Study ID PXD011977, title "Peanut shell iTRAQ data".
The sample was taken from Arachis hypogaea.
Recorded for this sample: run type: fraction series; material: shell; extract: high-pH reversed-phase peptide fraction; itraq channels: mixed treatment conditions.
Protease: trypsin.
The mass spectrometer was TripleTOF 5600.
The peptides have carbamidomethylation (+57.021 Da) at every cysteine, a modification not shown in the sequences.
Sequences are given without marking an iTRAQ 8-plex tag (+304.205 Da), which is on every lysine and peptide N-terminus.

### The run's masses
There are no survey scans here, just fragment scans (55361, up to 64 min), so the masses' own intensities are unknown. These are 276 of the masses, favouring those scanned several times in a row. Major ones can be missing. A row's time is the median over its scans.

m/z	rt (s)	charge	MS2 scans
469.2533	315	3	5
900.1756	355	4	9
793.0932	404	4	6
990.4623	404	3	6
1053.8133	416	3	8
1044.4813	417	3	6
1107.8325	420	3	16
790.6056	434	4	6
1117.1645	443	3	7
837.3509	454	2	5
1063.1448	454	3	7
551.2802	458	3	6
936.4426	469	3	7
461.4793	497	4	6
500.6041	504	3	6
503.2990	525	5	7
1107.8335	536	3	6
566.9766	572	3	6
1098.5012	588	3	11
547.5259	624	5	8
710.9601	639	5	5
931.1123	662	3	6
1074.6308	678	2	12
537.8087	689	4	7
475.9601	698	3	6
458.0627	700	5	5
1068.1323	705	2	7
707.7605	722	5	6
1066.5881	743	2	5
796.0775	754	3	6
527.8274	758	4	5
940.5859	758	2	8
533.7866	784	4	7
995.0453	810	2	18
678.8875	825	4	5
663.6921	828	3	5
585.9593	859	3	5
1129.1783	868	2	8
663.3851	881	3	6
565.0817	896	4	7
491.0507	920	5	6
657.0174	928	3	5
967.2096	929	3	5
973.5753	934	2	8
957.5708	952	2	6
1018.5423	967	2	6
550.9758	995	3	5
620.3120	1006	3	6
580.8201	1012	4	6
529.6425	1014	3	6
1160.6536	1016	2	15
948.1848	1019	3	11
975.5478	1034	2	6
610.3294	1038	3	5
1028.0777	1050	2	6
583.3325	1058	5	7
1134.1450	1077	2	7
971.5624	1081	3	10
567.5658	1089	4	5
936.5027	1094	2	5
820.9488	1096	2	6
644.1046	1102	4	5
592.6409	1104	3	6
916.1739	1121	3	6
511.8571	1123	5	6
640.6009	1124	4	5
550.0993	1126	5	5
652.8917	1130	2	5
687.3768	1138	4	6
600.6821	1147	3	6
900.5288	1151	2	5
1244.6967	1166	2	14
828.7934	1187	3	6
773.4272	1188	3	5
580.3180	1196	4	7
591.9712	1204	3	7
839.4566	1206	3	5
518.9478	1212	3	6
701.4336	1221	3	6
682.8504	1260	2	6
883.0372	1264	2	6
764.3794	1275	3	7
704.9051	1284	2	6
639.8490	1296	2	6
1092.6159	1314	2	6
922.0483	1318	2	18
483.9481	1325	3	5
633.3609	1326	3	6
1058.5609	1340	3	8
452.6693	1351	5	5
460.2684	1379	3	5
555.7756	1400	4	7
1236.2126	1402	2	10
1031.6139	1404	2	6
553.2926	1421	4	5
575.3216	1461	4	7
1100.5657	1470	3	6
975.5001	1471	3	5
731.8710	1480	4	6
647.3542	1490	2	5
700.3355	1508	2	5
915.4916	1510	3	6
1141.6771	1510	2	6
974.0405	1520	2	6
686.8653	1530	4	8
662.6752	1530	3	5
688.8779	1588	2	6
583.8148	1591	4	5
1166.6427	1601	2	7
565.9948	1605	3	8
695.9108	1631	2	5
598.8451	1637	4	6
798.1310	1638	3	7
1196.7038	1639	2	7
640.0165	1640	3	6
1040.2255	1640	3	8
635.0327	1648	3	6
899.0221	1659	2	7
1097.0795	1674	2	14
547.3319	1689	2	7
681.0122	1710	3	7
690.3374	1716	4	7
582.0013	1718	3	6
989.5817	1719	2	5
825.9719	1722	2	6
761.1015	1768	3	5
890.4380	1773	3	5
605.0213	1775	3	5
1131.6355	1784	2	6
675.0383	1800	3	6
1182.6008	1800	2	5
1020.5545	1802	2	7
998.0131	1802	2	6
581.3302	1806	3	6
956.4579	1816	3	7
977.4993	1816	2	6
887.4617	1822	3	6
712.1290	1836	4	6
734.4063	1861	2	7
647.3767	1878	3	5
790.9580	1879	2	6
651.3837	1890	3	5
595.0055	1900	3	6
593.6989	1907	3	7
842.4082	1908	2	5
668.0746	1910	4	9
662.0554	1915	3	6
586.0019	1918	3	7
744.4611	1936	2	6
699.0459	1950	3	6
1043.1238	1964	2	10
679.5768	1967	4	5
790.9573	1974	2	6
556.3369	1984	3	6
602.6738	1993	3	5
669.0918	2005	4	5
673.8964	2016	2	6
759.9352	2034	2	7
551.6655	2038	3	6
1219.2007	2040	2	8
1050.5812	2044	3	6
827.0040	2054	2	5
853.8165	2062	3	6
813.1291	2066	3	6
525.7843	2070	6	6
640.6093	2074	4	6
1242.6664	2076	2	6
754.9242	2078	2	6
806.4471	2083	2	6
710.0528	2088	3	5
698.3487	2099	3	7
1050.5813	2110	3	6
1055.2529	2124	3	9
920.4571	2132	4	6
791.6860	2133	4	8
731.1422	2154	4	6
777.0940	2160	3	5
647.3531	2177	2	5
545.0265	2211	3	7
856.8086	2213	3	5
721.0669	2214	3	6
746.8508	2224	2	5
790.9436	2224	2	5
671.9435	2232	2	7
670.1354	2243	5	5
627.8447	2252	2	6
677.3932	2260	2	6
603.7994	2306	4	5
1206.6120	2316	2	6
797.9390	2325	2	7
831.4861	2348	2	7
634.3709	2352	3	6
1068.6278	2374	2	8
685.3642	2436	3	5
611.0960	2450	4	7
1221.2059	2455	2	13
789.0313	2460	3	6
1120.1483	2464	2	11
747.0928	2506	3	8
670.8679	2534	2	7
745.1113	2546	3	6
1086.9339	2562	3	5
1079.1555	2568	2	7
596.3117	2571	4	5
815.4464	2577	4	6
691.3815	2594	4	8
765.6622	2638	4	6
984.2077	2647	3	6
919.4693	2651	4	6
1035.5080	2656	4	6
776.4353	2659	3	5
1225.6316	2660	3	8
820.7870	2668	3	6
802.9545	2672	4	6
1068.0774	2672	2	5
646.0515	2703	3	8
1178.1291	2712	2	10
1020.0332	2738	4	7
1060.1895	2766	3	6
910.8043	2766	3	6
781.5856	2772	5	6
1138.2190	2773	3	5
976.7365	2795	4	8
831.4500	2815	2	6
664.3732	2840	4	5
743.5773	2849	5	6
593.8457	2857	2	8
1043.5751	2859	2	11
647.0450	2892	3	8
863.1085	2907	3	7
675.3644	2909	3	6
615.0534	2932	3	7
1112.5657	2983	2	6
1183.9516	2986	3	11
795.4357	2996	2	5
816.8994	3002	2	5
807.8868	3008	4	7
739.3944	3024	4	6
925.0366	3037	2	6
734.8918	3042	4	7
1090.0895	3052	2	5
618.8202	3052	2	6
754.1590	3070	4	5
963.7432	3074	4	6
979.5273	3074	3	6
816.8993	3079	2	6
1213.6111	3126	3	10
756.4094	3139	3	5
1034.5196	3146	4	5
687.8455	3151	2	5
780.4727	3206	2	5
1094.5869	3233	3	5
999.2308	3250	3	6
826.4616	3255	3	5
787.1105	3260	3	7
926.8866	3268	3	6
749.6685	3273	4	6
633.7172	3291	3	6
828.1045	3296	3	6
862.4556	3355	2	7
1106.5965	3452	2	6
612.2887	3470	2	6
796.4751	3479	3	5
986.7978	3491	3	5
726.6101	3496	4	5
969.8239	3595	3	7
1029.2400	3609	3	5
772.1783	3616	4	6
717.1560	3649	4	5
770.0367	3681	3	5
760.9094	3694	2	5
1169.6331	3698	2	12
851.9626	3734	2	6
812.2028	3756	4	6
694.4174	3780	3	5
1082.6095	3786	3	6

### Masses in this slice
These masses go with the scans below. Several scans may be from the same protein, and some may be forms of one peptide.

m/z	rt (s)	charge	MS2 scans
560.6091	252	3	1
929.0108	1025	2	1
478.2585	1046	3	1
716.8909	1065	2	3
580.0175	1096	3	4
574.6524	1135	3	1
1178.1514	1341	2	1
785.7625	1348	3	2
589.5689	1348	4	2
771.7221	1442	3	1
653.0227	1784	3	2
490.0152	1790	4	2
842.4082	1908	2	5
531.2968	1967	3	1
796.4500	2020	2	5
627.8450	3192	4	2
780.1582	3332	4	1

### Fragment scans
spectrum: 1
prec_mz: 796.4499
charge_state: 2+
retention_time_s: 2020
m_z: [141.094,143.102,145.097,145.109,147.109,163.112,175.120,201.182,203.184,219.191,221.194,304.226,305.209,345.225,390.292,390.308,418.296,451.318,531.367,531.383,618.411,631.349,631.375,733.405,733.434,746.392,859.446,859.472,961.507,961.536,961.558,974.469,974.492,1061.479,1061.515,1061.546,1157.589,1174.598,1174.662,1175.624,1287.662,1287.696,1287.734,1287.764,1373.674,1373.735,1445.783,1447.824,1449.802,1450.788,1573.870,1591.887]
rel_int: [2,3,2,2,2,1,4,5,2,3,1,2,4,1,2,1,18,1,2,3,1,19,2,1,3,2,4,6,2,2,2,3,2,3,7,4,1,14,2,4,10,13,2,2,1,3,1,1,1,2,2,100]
Suggested sequence: ILSDIDSQAGLR
Conf.: weak, 50%
Runners-up: LLSDIDSQAGLR (weak, 50%)
Source protein: Benzyl alcohol O-benzoyltransferase (Ahy_A09g044343, A0A445BJY0)
Ion assignments (best match):
- 175.12: y1
- 345.23: y3
- 390.31: a1
- 418.30: b1
- 531.38: b2
- 618.41: b3
- 631.35: y6
- 733.43: b4
- 746.39: y7
- 859.47: y8
- 961.56: b6
- 974.49: y9
- 1061.52: y10
- 1157.59: y11-17
- 1174.60: y11
- 1287.66: b10-17
- 1591.89: prec

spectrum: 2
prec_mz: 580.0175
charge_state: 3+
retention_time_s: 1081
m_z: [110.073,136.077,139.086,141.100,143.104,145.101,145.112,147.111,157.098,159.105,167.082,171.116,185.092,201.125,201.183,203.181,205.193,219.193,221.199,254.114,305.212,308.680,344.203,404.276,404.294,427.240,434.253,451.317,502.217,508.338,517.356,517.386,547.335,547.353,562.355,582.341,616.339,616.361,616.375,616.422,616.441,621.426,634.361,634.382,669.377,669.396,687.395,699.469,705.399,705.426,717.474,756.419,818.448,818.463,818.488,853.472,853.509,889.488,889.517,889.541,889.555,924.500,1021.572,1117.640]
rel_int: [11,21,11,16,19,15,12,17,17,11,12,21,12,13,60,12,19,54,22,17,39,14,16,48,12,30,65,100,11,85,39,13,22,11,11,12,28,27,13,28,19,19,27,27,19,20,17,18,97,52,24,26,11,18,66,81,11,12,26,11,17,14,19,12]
Suggested sequence: VLVTPTSDLGK
Conf.: very strong, 99%
Source protein: 26S proteasome non-ATPase regulatory subunit 4 homolog (Ahy_A01g003961, A0A445EUE2)
Ion assignments:
- 305.21: intact tag
- 404.28: b1
- 451.32: y1
- 508.34: y2
- 517.36: b2
- 616.44: b3
- 621.43: y3
- 699.47: b4-18
- 717.47: b4
- 1021.57: y7
- 1117.64: b8

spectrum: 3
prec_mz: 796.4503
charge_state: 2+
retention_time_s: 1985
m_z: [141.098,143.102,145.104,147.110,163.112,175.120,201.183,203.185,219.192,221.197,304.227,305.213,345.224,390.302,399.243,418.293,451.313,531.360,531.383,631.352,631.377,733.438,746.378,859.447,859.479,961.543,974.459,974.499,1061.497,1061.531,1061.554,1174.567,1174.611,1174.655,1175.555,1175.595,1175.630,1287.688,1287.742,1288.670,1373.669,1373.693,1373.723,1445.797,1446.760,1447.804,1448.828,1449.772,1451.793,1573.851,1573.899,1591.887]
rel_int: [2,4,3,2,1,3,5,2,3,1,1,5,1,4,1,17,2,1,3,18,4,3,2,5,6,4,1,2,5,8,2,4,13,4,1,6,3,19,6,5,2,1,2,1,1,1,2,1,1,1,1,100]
Suggested sequence: ILSDIDSQAGLR
Conf.: weak, 50%
Runners-up: LLSDIDSQAGLR (weak, 50%)
Source protein: Benzyl alcohol O-benzoyltransferase (Ahy_A09g044343, A0A445BJY0)
Ion assignments (best match):
- 175.12: y1
- 305.21: intact tag
- 345.22: y3
- 390.30: a1
- 418.29: b1
- 531.38: b2
- 631.35: y6
- 733.44: b4
- 746.38: y7
- 859.48: y8
- 961.54: b6
- 974.50: y9
- 1061.53: y10
- 1174.61: y11
- 1287.69: b10-17

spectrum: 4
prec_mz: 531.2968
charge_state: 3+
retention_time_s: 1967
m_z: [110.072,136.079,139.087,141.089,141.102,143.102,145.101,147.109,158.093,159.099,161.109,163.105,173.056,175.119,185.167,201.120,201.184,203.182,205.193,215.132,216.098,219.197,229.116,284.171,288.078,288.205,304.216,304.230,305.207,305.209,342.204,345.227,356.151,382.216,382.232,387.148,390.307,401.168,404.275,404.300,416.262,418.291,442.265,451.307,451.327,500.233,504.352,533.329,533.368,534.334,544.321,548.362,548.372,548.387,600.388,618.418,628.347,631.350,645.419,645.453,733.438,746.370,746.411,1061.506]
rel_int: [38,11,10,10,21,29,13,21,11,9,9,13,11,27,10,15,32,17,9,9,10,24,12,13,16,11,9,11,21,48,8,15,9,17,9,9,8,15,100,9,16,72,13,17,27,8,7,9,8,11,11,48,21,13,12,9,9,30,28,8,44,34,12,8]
Suggested sequence: ILSDIDSQAGLR
Conf.: weak, 50%
Runners-up: LLSDIDSQAGLR (weak, 50%)
Source protein: Benzyl alcohol O-benzoyltransferase (Ahy_A09g044343, A0A445BJY0)
Ion assignments (best match):
- 158.09: y1-17
- 175.12: y1
- 288.21: y2
- 345.23: y3
- 390.31: a1
- 416.26: y4
- 418.29: b1
- 544.32: y5
- 618.42: b3
- 631.35: y6
- 733.44: b4
- 746.37: y7
- 1061.51: y10

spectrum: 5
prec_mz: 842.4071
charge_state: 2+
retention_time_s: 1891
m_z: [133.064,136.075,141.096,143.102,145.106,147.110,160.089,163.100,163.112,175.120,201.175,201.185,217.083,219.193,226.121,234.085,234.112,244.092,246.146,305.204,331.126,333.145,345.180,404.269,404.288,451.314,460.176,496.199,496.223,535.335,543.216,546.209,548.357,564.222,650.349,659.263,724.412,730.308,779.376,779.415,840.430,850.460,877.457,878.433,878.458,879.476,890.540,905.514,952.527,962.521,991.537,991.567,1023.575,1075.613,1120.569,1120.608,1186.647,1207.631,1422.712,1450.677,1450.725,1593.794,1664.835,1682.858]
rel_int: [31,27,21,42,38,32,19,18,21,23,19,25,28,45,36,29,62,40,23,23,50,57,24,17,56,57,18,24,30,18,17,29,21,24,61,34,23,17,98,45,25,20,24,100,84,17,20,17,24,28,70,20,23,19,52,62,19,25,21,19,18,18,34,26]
Suggested sequence: VMDEVLESNQ[Deamidated]TN
Conf.: weak, 55%
Runners-up: VMDEVLESN[Deamidated]QTN (very weak, 25%); VMDEVLESNQTN selected as M+1 (very weak, 20%)
Source protein: Benzyl alcohol O-benzoyltransferase (Ahy_A09g044343, A0A445BJY0)
Ion assignments (best match):
- 217.08: y2-17
- 234.11: y2
- 331.13: ESN internal
- 404.29: b1
- 460.18: y4-17
- 546.21: y5-18
- 564.22: y5
- 650.35: b3
- 779.38: b4
- 850.46: a5
- 878.46: b5
- 991.54: b6
- 1120.57: b7
- 1207.63: b8
- 1422.71: a10
- 1450.73: b10

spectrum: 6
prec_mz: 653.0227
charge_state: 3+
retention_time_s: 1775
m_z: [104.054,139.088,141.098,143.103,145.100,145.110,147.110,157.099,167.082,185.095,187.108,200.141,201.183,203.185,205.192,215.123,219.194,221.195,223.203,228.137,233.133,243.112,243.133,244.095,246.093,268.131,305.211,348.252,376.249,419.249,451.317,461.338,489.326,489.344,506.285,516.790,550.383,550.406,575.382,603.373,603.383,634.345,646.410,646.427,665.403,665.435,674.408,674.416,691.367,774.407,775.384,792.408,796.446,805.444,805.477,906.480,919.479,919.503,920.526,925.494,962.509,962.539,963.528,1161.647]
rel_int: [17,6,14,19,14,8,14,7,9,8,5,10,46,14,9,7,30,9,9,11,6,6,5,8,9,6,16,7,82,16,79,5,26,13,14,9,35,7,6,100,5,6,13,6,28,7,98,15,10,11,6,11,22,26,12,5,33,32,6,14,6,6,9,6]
Suggested sequence: ALNAMNLEMDVK
Conf.: very strong, 99%
Source protein: 3-hydroxyisobutyryl-CoA hydrolase (Ahy_A03g014327, A0A445DXE5)
Ion assignments:
- 104.05: Imm-M
- 243.13: LE internal
- 305.21: intact tag
- 348.25: a1
- 376.25: b1
- 451.32: y1
- 461.34: a2
- 489.33: b2
- 550.38: y2
- 575.38: a3
- 603.37: b3
- 665.40: y3
- 674.42: b4
- 796.45: y4
- 805.44: b5
- 919.50: b6
- 925.49: y5

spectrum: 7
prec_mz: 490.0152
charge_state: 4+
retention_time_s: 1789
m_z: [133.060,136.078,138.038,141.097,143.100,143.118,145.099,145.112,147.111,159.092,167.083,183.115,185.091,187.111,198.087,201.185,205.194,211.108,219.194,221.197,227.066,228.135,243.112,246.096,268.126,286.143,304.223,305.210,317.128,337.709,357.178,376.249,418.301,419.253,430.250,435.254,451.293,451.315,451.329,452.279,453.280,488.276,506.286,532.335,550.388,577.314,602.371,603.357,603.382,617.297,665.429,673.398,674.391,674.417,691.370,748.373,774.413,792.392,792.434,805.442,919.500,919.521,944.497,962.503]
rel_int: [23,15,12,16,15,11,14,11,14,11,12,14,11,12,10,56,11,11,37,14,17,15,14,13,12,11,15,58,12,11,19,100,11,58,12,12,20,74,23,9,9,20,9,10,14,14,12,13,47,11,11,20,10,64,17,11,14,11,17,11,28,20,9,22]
The same neutral mass as scan 6, at another charge and at about the same time. The peaks in common include that scan's b1, b3, b4, b5, b6, y1 and y2.
Suggested sequence: ALNAMNLEMDVK
Conf.: very strong, 99%
Source protein: 3-hydroxyisobutyryl-CoA hydrolase (Ahy_A03g014327, A0A445DXE5)
Ion assignments:
- 317.13: NAM internal
- 357.18: NLE internal
- 376.25: b1
- 451.32: y1
- 550.39: y2
- 603.38: b3
- 674.42: b4
- 805.44: b5
- 919.50: b6

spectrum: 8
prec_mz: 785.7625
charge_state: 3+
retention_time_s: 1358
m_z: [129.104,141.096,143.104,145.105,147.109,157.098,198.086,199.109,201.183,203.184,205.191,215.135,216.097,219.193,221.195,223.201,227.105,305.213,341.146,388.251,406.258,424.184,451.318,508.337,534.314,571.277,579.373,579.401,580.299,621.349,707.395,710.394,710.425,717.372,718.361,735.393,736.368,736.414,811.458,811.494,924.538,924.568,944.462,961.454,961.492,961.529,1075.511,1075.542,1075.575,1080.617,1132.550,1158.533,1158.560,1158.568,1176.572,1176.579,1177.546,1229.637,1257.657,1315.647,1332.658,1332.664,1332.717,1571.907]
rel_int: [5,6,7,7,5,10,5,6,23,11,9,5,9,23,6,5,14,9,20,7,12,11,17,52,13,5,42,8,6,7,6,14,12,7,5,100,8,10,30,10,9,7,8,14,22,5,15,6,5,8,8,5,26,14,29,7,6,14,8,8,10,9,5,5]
Suggested sequence: TQSNPENTVGVLTMAGK
Conf.: very strong, 99%
Source protein: 26S proteasome non-ATPase regulatory subunit 4 homolog (Ahy_A01g003961, A0A445EUE2)
Ion assignments:
- 157.10: VG internal
- 198.09: QS-18 internal
- 216.10: QS internal
- 305.21: intact tag
- 341.15: NPE internal
- 406.26: b1
- 451.32: y1
- 508.34: y2
- 534.31: b2
- 579.37: y3
- 621.35: b3
- 707.40: a4
- 710.43: y4
- 717.37: b4-18
- 718.36: b4-17
- 735.39: b4
- 811.46: y5
- 924.54: y6
- 944.46: b6-17
- 961.49: b6
- 1075.54: b7
- 1158.57: b8-18
- 1176.58: b8
- 1257.66: b9-18
- 1315.65: b10-17
- 1332.66: b10

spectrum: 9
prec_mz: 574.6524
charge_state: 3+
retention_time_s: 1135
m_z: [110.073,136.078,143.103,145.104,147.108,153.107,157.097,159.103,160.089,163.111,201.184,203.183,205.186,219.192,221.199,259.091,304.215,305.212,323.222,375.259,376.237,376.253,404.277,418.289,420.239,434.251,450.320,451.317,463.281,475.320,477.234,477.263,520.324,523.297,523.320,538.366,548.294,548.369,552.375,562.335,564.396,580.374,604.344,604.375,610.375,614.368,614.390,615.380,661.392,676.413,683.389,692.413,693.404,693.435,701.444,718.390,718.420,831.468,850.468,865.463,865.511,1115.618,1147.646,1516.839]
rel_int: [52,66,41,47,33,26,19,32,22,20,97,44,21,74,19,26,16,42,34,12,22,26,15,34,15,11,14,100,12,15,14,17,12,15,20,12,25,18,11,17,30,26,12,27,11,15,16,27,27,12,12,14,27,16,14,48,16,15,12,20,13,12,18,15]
Suggested sequence: LGEGGFGSVYK
Conf.: weak, 50%
Runners-up: IGEGGFGSVYK (weak, 50%)
Source protein: non-specific serine/threonine protein kinase (Ahy_A10g050979, A0A445BB36)
Ion assignments (best match):
- 136.08: Imm-Y
- 305.21: intact tag
- 418.29: b1
- 451.32: y1
- 475.32: b2
- 614.39: y2
- 661.39: b4
- 718.39: b5
- 865.46: b6

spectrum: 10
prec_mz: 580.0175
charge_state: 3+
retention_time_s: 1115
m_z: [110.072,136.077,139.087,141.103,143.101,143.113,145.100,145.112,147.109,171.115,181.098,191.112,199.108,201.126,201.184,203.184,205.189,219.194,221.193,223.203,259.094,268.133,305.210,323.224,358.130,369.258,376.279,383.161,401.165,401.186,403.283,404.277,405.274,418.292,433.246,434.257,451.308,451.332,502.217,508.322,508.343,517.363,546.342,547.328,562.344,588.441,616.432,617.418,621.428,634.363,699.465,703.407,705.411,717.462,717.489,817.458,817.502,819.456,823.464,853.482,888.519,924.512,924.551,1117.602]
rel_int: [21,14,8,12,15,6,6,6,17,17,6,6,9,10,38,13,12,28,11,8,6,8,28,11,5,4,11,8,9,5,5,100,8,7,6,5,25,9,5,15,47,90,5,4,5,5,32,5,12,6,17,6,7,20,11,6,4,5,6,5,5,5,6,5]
The same precursor as scan 2. Shared peaks include that scan's b1, b2, b3, b4, y2 and y3.
Suggested sequence: VLVTPTSDLGK
Conf.: very strong, 99%
Source protein: 26S proteasome non-ATPase regulatory subunit 4 homolog (Ahy_A01g003961, A0A445EUE2)
Ion assignments:
- 376.28: a1
- 401.17: PTSD internal
- 404.28: b1
- 508.34: y2
- 517.36: b2
- 588.44: a3
- 616.43: b3
- 621.43: y3
- 699.47: b4-18
- 717.49: b4

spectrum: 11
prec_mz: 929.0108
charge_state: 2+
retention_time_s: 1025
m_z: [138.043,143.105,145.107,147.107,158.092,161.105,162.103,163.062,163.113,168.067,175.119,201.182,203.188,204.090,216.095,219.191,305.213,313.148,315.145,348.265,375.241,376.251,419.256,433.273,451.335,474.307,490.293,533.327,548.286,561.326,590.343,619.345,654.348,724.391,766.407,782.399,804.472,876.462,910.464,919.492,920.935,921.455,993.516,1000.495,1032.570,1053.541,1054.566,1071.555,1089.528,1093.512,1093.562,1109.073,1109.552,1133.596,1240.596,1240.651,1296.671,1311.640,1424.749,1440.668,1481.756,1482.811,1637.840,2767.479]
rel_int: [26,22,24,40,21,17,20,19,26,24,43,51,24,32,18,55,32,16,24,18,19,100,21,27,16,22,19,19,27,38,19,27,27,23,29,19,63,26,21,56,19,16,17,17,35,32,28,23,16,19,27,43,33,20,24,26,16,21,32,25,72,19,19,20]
Suggested sequence: AGGAYTLN[Deamidated]TASAVTVR
Conf.: very strong, 99%
Source protein: 60S ribosomal protein L37a (Ahy_B09g095323, A0A444XEA3)
Ion assignments:
- 158.09: y1-17
- 175.12: y1
- 305.21: intact tag
- 375.24: y3
- 376.25: b1
- 433.27: b2
- 474.31: y4
- 490.29: b3
- 561.33: b4
- 724.39: b5
- 804.47: y8
- 919.49: y9
- 1032.57: y10
- 1053.54: b8
- 1133.60: y11
- 1296.67: y12
- 1424.75: y14
- 1481.76: y15

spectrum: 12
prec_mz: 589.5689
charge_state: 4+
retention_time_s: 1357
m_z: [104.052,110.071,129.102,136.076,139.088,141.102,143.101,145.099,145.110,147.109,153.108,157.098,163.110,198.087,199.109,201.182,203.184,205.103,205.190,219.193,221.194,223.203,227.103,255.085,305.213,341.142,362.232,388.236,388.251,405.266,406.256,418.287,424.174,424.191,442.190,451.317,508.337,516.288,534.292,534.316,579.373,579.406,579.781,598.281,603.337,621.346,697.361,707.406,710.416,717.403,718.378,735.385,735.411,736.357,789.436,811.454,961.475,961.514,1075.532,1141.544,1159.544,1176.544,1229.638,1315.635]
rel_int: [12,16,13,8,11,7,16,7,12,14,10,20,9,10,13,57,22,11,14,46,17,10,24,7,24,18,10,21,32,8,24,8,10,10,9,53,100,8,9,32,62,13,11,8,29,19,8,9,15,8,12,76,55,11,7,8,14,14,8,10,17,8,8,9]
The same neutral mass as scan 8, in a different charge state and at about the same time. Shared peaks include that scan's b4, b6, b7, y1, y2, y3, y4 and y5.
Suggested sequence: TQSNPENTVGVLTMAGK
Conf.: very strong, 99%
Source protein: 26S proteasome non-ATPase regulatory subunit 4 homolog (Ahy_A01g003961, A0A445EUE2)
Ion assignments:
- 104.05: Imm-M
- 129.10: VG-28 internal
- 157.10: VG internal
- 227.10: PE internal
- 305.21: intact tag
- 341.14: NPE internal
- 406.26: b1
- 442.19: PENT internal
- 451.32: y1
- 508.34: y2
- 534.32: b2
- 579.37: y3
- 598.28: PENTVG internal
- 603.34: b3-18
- 621.35: b3
- 710.42: y4
- 718.38: b4-17
- 735.39: b4
- 811.45: y5
- 961.48: b6
- 1075.53: b7
- 1159.54: b8-17
- 1315.64: b10-17

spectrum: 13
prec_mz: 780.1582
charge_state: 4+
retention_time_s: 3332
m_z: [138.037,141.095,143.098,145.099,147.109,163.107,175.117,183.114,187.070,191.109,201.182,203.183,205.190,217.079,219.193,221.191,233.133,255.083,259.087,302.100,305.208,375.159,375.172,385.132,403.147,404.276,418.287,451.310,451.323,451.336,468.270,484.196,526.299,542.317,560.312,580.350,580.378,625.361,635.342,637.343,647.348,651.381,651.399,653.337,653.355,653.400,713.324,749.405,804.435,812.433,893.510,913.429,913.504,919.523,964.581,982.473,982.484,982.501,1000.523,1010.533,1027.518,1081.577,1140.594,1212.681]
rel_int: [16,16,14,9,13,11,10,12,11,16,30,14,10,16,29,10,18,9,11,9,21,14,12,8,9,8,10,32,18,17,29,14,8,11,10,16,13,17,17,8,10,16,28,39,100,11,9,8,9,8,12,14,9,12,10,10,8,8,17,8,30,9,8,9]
Suggested sequence: YGQPYNINADTVAGELAAALEAEK selected as M+1
Conf.: weak, 55%
Runners-up: YGQPYNIN[Deamidated]ADTVAGELAAALEAEK (very weak, 35%)
Source protein: acetylglutamate kinase (Ahy_B08g089610, A0A444XYC4)
Ion assignments (best match):
- 451.32: y1
- 468.27: b1
- 580.35: y2
- 625.36: a3
- 635.34: b3-18
- 651.40: y3
- 653.36: b3
- 893.51: y5
- 964.58: y6
- 1027.52: b6
- 1140.59: b7

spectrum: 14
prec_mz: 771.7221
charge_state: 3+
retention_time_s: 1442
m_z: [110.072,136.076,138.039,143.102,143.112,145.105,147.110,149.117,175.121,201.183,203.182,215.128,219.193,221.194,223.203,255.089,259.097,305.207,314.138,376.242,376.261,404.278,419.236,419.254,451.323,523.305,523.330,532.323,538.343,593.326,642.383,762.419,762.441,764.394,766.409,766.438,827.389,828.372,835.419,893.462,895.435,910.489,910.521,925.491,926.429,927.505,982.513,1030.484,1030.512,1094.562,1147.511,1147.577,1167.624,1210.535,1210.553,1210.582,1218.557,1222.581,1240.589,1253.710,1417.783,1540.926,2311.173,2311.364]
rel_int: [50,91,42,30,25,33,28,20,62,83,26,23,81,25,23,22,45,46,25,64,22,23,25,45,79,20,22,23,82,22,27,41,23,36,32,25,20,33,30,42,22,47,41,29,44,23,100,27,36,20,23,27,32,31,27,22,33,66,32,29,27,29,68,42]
Suggested sequence: AFQDCINSYGSDISK
Conf.: strong, 90%
Source protein: CHCH domain-containing protein (Ahy_A10g050868, A0A445BAS1)
Ion assignments:
- 136.08: Imm-Y
- 451.32: y1
- 538.34: y2
- 766.41: b4
- 910.52: y6
- 926.43: b5
- 1222.58: b8-18
- 1240.59: b8

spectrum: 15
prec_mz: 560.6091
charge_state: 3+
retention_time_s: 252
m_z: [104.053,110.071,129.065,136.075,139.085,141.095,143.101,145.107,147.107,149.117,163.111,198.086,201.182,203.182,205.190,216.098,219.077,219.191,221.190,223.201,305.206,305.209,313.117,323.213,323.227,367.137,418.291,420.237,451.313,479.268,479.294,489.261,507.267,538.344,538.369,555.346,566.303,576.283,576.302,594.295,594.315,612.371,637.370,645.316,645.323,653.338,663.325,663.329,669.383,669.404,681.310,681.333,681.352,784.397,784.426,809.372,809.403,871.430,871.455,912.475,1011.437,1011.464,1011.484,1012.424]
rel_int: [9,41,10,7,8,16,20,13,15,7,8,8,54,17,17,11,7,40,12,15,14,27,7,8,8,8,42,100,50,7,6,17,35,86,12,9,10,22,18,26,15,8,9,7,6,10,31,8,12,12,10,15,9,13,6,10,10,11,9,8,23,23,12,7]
Suggested sequence: DSSSQSDMSK
Conf.: very strong, 99%
Source protein: 26S proteasome non-ATPase regulatory subunit 4 homolog (Ahy_A01g003961, A0A445EUE2)
Ion assignments:
- 104.05: Imm-M
- 198.09: SQ-18 internal
- 216.10: SQ internal
- 219.08: MS internal
- 305.21: intact tag
- 420.24: b1
- 451.31: y1
- 479.27: a2
- 489.26: b2-18
- 507.27: b2
- 538.34: y2
- 566.30: a3
- 576.30: b3-18
- 594.30: b3
- 653.34: a4
- 663.33: b4-18
- 669.38: y3
- 681.33: b4
- 784.43: y4
- 809.40: b5
- 871.46: y5
- 1011.46: b7

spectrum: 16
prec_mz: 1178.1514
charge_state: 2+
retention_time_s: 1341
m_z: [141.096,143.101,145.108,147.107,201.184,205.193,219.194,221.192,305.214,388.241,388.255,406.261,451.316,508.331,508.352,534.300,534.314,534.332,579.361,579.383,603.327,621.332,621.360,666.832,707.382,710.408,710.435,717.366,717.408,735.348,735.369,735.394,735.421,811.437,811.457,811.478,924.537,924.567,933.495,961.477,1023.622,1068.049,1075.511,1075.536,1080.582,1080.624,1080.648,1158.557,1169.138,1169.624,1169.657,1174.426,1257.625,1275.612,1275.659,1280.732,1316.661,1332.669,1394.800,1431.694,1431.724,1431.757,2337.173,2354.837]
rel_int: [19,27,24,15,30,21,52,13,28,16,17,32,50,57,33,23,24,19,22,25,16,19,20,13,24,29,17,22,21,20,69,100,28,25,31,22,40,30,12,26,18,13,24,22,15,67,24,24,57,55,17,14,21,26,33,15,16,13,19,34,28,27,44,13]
The same neutral mass as scan 8, at another charge and at about the same time. The peaks in common include scan 8's b7, b10, y1, y2, y3, y4, y5 and y6.
Suggested sequence: TQSNPENTVGVLTMAGK
Conf.: very strong, 99%
Source protein: 26S proteasome non-ATPase regulatory subunit 4 homolog (Ahy_A01g003961, A0A445EUE2)
Ion assignments:
- 305.21: intact tag
- 406.26: b1
- 451.32: y1
- 508.33: y2
- 534.31: b2
- 579.38: y3
- 621.36: b3
- 710.41: y4
- 735.39: b4
- 811.46: y5
- 924.54: y6
- 933.50: a6
- 961.48: b6
- 1023.62: y7
- 1075.54: b7
- 1080.65: y8
- 1158.56: b8-18
- 1169.14: prec-18^2+
- 1169.62: prec-17^2+
- 1257.63: b9-18
- 1275.66: b9
- 1280.73: y10
- 1332.67: b10
- 1394.80: y11
- 1431.72: b11

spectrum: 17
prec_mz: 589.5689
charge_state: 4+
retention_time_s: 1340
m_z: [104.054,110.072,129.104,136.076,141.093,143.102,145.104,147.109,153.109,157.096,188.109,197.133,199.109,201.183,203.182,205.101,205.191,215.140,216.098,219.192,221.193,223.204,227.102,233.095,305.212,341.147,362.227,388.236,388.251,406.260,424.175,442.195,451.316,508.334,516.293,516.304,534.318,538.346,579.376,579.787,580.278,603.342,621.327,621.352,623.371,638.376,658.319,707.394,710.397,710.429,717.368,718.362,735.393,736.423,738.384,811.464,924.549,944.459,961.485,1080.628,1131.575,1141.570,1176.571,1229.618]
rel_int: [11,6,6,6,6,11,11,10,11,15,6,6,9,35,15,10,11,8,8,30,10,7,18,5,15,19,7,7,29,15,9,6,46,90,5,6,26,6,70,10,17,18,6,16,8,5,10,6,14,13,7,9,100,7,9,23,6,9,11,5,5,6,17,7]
The same precursor as scan 12 and at about the same time. The peaks in common include scan 12's b2, b3, b4, b6, y1, y2, y3 and y5.
Suggested sequence: TQSNPENTVGVLTMAGK
Conf.: very strong, 99%
Source protein: 26S proteasome non-ATPase regulatory subunit 4 homolog (Ahy_A01g003961, A0A445EUE2)
Ion assignments:
- 104.05: Imm-M
- 129.10: VG-28 internal
- 157.10: VG internal
- 199.11: PE-28 internal
- 205.10: TM-28 internal
- 215.14: LT internal
- 216.10: QS internal
- 227.10: PE internal
- 233.10: TM internal
- 305.21: intact tag
- 341.15: NPE internal
- 406.26: b1
- 442.20: PENT internal
- 451.32: y1
- 508.33: y2
- 516.30: b2-18
- 534.32: b2
- 579.38: y3
- 603.34: b3-18
- 621.35: b3
- 707.39: a4
- 718.36: b4-17
- 735.39: b4
- 811.46: y5
- 924.55: y6
- 944.46: b6-17
- 961.49: b6
- 1080.63: y8
- 1176.57: b8

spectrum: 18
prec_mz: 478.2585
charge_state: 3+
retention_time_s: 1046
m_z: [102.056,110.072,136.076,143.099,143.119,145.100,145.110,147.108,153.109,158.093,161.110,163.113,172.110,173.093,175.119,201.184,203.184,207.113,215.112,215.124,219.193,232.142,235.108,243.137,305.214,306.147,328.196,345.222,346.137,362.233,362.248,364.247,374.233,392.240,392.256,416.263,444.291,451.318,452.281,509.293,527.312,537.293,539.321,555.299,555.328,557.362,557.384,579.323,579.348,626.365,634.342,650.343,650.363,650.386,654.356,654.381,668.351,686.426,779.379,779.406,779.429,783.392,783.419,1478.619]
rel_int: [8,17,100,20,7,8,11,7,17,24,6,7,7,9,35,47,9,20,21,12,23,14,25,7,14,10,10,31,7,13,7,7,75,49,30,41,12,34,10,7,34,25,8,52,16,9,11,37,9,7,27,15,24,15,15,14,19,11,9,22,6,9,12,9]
Suggested sequence: SYVEAYAIGR
Conf.: very strong, 99%
Source protein: Large ribosomal subunit protein uL22c (Ahy_B06g080147, A0A444YH59)
Ion assignments:
- 102.06: Imm-E
- 136.08: Imm-Y
- 158.09: y1-17
- 175.12: y1
- 207.11: AY-28 internal
- 215.11: y2-17
- 232.14: y2
- 235.11: AY internal
- 305.21: intact tag
- 306.15: AYA internal
- 328.20: y3-17
- 345.22: y3
- 364.25: a1
- 392.24: b1
- 416.26: y4
- 527.31: a2
- 537.29: b2-18
- 555.30: b2
- 579.32: y5
- 650.36: y6
- 654.38: b3
- 779.41: y7
- 783.42: b4

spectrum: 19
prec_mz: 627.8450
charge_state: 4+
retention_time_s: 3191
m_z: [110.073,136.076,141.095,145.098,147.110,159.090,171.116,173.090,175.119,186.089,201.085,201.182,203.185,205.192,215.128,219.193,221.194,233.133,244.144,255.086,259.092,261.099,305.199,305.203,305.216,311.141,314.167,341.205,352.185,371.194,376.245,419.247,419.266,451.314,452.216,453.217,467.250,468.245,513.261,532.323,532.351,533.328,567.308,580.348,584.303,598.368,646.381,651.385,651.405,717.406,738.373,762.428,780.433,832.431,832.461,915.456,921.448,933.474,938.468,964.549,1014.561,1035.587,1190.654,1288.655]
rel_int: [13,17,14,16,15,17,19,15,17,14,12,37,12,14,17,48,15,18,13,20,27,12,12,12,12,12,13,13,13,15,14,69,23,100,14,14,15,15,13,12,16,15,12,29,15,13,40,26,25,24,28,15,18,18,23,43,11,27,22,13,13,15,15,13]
Suggested sequence: NINADTVAGELAAALEAEK
Conf.: very strong, 99%
Source protein: acetylglutamate kinase (Ahy_B08g089610, A0A444XYC4)
Ion assignments:
- 314.17: ELA internal
- 419.25: b1
- 451.31: y1
- 580.35: y2
- 646.38: b3
- 651.41: y3
- 717.41: b4
- 762.43: y4-18
- 780.43: y4
- 832.46: b5
- 915.46: b6-18
- 933.47: b6
- 964.55: y6
- 1014.56: b7-18
- 1035.59: y7

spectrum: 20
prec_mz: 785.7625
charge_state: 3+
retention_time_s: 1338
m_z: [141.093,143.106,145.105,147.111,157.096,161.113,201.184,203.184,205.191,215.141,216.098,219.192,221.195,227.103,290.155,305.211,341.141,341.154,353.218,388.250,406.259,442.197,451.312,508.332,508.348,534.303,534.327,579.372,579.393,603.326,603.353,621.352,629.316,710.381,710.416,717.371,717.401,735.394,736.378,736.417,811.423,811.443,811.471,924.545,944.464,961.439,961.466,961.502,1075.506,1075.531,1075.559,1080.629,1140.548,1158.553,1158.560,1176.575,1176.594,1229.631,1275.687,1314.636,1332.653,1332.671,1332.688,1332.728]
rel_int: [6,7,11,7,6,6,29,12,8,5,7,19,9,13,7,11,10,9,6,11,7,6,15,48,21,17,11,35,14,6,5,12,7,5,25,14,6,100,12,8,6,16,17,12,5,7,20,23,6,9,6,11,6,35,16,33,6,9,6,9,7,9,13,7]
The same precursor as scan 8 and at about the same time. Recurring here: scan 8's b8, b10, y1, y2, y3, y4, y5 and y6.
Suggested sequence: TQSNPENTVGVLTMAGK
Conf.: very strong, 99%
Source protein: 26S proteasome non-ATPase regulatory subunit 4 homolog (Ahy_A01g003961, A0A445EUE2)
Ion assignments:
- 157.10: VG internal
- 215.14: LT internal
- 216.10: QS internal
- 227.10: PE internal
- 305.21: intact tag
- 406.26: b1
- 451.31: y1
- 508.33: y2
- 534.33: b2
- 579.37: y3
- 621.35: b3
- 710.42: y4
- 717.37: b4-18
- 735.39: b4
- 811.47: y5
- 924.55: y6
- 944.46: b6-17
- 961.50: b6
- 1075.53: b7
- 1080.63: y8
- 1158.56: b8-18
- 1176.58: b8
- 1314.64: b10-18
- 1332.67: b10

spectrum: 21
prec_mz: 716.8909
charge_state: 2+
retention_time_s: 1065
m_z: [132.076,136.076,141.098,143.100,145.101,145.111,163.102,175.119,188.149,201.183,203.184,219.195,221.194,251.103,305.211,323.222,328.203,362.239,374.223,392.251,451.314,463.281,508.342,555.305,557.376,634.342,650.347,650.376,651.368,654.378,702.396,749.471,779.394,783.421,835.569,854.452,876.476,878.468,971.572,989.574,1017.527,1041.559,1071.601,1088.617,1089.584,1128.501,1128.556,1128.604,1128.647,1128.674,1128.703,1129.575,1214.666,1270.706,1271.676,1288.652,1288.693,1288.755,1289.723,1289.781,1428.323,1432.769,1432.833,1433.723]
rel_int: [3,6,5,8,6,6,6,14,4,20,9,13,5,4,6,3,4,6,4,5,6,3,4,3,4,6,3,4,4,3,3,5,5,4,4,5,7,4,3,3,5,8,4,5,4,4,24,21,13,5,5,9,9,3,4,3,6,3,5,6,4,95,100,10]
Same neutral mass as scan 18, in a different charge state and at about the same time. The peaks in common include scan 18's b2, b3, b4, y1 and y7.
Suggested sequence: SYVEAYAIGR
Conf.: strong, 90%
Source protein: Large ribosomal subunit protein uL22c (Ahy_B06g080147, A0A444YH59)
Ion assignments:
- 136.08: Imm-Y
- 175.12: y1
- 305.21: intact tag
- 328.20: y3-17
- 392.25: b1
- 555.31: b2
- 654.38: b3
- 779.39: y7
- 783.42: b4
- 854.45: b5
- 878.47: y8
- 1017.53: b6
- 1432.77: prec

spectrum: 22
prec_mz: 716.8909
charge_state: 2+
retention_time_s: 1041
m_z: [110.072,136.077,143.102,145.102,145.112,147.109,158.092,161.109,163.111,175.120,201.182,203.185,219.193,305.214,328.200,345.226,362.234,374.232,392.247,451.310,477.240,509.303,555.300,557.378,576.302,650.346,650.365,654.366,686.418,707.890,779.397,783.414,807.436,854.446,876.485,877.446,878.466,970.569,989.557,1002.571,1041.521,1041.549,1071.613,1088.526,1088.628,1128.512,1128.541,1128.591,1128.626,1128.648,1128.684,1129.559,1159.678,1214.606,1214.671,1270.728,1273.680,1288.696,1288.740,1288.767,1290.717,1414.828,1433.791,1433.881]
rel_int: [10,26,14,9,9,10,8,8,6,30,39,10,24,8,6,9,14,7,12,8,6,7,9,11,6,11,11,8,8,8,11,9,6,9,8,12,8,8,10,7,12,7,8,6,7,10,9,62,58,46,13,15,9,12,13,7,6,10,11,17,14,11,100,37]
Same precursor as scan 21 and at about the same time. Recurring here: scan 21's b1, b2, b3, b4, b5, y1, y7 and y8.
Suggested sequence: SYVEAYAIGR
Conf.: very strong, 99%
Source protein: Large ribosomal subunit protein uL22c (Ahy_B06g080147, A0A444YH59)
Ion assignments:
- 136.08: Imm-Y
- 158.09: y1-17
- 175.12: y1
- 328.20: y3-17
- 345.23: y3
- 392.25: b1
- 555.30: b2
- 650.37: y6
- 654.37: b3
- 707.89: prec-18^2+
- 779.40: y7
- 783.41: b4
- 854.45: b5
- 878.47: y8
- 1041.55: y9
Looks chimeric with: GTGNLELVAVR (2+, m/z 716.92): y6 686.42, y9 970.57, b7 989.56, y10 1071.61

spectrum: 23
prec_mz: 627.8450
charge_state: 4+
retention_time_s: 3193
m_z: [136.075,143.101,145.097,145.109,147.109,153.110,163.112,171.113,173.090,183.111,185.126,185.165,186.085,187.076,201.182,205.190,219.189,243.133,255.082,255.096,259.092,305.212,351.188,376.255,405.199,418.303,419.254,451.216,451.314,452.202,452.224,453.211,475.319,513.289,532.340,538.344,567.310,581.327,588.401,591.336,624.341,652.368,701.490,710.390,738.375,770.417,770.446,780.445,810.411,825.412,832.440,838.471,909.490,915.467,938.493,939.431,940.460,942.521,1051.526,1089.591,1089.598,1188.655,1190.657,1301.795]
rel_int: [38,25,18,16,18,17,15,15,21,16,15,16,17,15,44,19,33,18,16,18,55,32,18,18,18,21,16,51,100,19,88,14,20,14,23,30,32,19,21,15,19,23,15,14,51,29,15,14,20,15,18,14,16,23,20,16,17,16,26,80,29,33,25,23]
The same precursor as scan 19 and at about the same time. Recurring here: scan 19's b1, y1 and y4.
Suggested sequence: NINADTVAGELAAALEAEK
Conf.: weak, 55%
Runners-up: none of these (weak, 45%)
Source protein: acetylglutamate kinase (Ahy_B08g089610, A0A444XYC4), if the peptide is right
Ion assignments:
- 305.21: intact tag
- 419.25: b1
- 451.31: y1
- 532.34: b2
- 780.45: y4
- 832.44: b5
- 915.47: b6-18
- 1089.60: y8-17

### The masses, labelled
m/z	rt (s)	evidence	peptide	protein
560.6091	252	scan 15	DSSSQSDMSK	26S proteasome non-ATPase regulatory subunit 4 homolog (A0A445EUE2)
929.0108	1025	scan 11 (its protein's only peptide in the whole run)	AGGAYTLN[Deamidated]TASAVTVR	60S ribosomal protein L37a (A0A444XEA3) (rests on one peptide)
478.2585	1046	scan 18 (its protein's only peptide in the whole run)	SYVEAYAIGR	Large ribosomal subunit protein uL22c (A0A444YH59) (rests on one peptide)
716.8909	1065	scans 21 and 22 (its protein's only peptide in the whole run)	SYVEAYAIGR	Large ribosomal subunit protein uL22c (A0A444YH59) (rests on one peptide)
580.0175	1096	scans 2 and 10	VLVTPTSDLGK	26S proteasome non-ATPase regulatory subunit 4 homolog (A0A445EUE2)
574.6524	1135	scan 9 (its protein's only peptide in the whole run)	LGEGGFGSVYK (I or L uncertain)	non-specific serine/threonine protein kinase (A0A445BB36) (rests on one peptide)
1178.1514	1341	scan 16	TQSNPENTVGVLTMAGK	26S proteasome non-ATPase regulatory subunit 4 homolog (A0A445EUE2)
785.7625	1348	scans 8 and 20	TQSNPENTVGVLTMAGK	26S proteasome non-ATPase regulatory subunit 4 homolog (A0A445EUE2)
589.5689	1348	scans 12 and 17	TQSNPENTVGVLTMAGK	26S proteasome non-ATPase regulatory subunit 4 homolog (A0A445EUE2)
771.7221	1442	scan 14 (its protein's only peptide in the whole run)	AFQDCINSYGSDISK	CHCH domain-containing protein (A0A445BAS1) (rests on one peptide)
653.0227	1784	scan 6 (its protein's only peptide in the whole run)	ALNAMNLEMDVK	3-hydroxyisobutyryl-CoA hydrolase (A0A445DXE5) (rests on one peptide)
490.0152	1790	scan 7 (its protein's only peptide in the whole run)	ALNAMNLEMDVK	3-hydroxyisobutyryl-CoA hydrolase (A0A445DXE5) (rests on one peptide)
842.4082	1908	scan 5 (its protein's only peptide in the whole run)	VMDEVLESNQ[Deamidated]TN (modification uncertain)	Benzyl alcohol O-benzoyltransferase (A0A445BJY0) (rests on one peptide)
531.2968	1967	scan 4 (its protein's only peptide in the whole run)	ILSDIDSQAGLR (I or L uncertain)	Benzyl alcohol O-benzoyltransferase (A0A445BJY0) (rests on one peptide)
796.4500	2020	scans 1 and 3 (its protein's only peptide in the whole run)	ILSDIDSQAGLR (I or L uncertain)	Benzyl alcohol O-benzoyltransferase (A0A445BJY0) (rests on one peptide)
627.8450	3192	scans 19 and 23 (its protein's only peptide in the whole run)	NINADTVAGELAAALEAEK	acetylglutamate kinase (A0A444XYC4) (rests on one peptide)
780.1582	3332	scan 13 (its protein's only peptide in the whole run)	YGQPYNINADTVAGELAAALEAEK selected as M+1 (uncertain)	acetylglutamate kinase (A0A444XYC4) (rests on one peptide)

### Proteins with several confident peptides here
- Scans 1, 3, 4 and 5: 2 peptides of Benzyl alcohol O-benzoyltransferase (Ahy_A09g044343, A0A445BJY0). These scans cover residues 38-49 and 440-451 of its 451 residues.
- Scans 2, 8, 10, 12, 15, 16, 17 and 20: 3 peptides of 26S proteasome non-ATPase regulatory subunit 4 homolog (Ahy_A01g003961, A0A445EUE2). These scans cover residues 41-57, 61-71 and 343-352 of its 406 residues.
- Scans 13 and 19: 2 peptides of acetylglutamate kinase (Ahy_B08g089610, A0A444XYC4). These scans cover residues 237-260 of its 347 residues. Scan 23 may belong here too.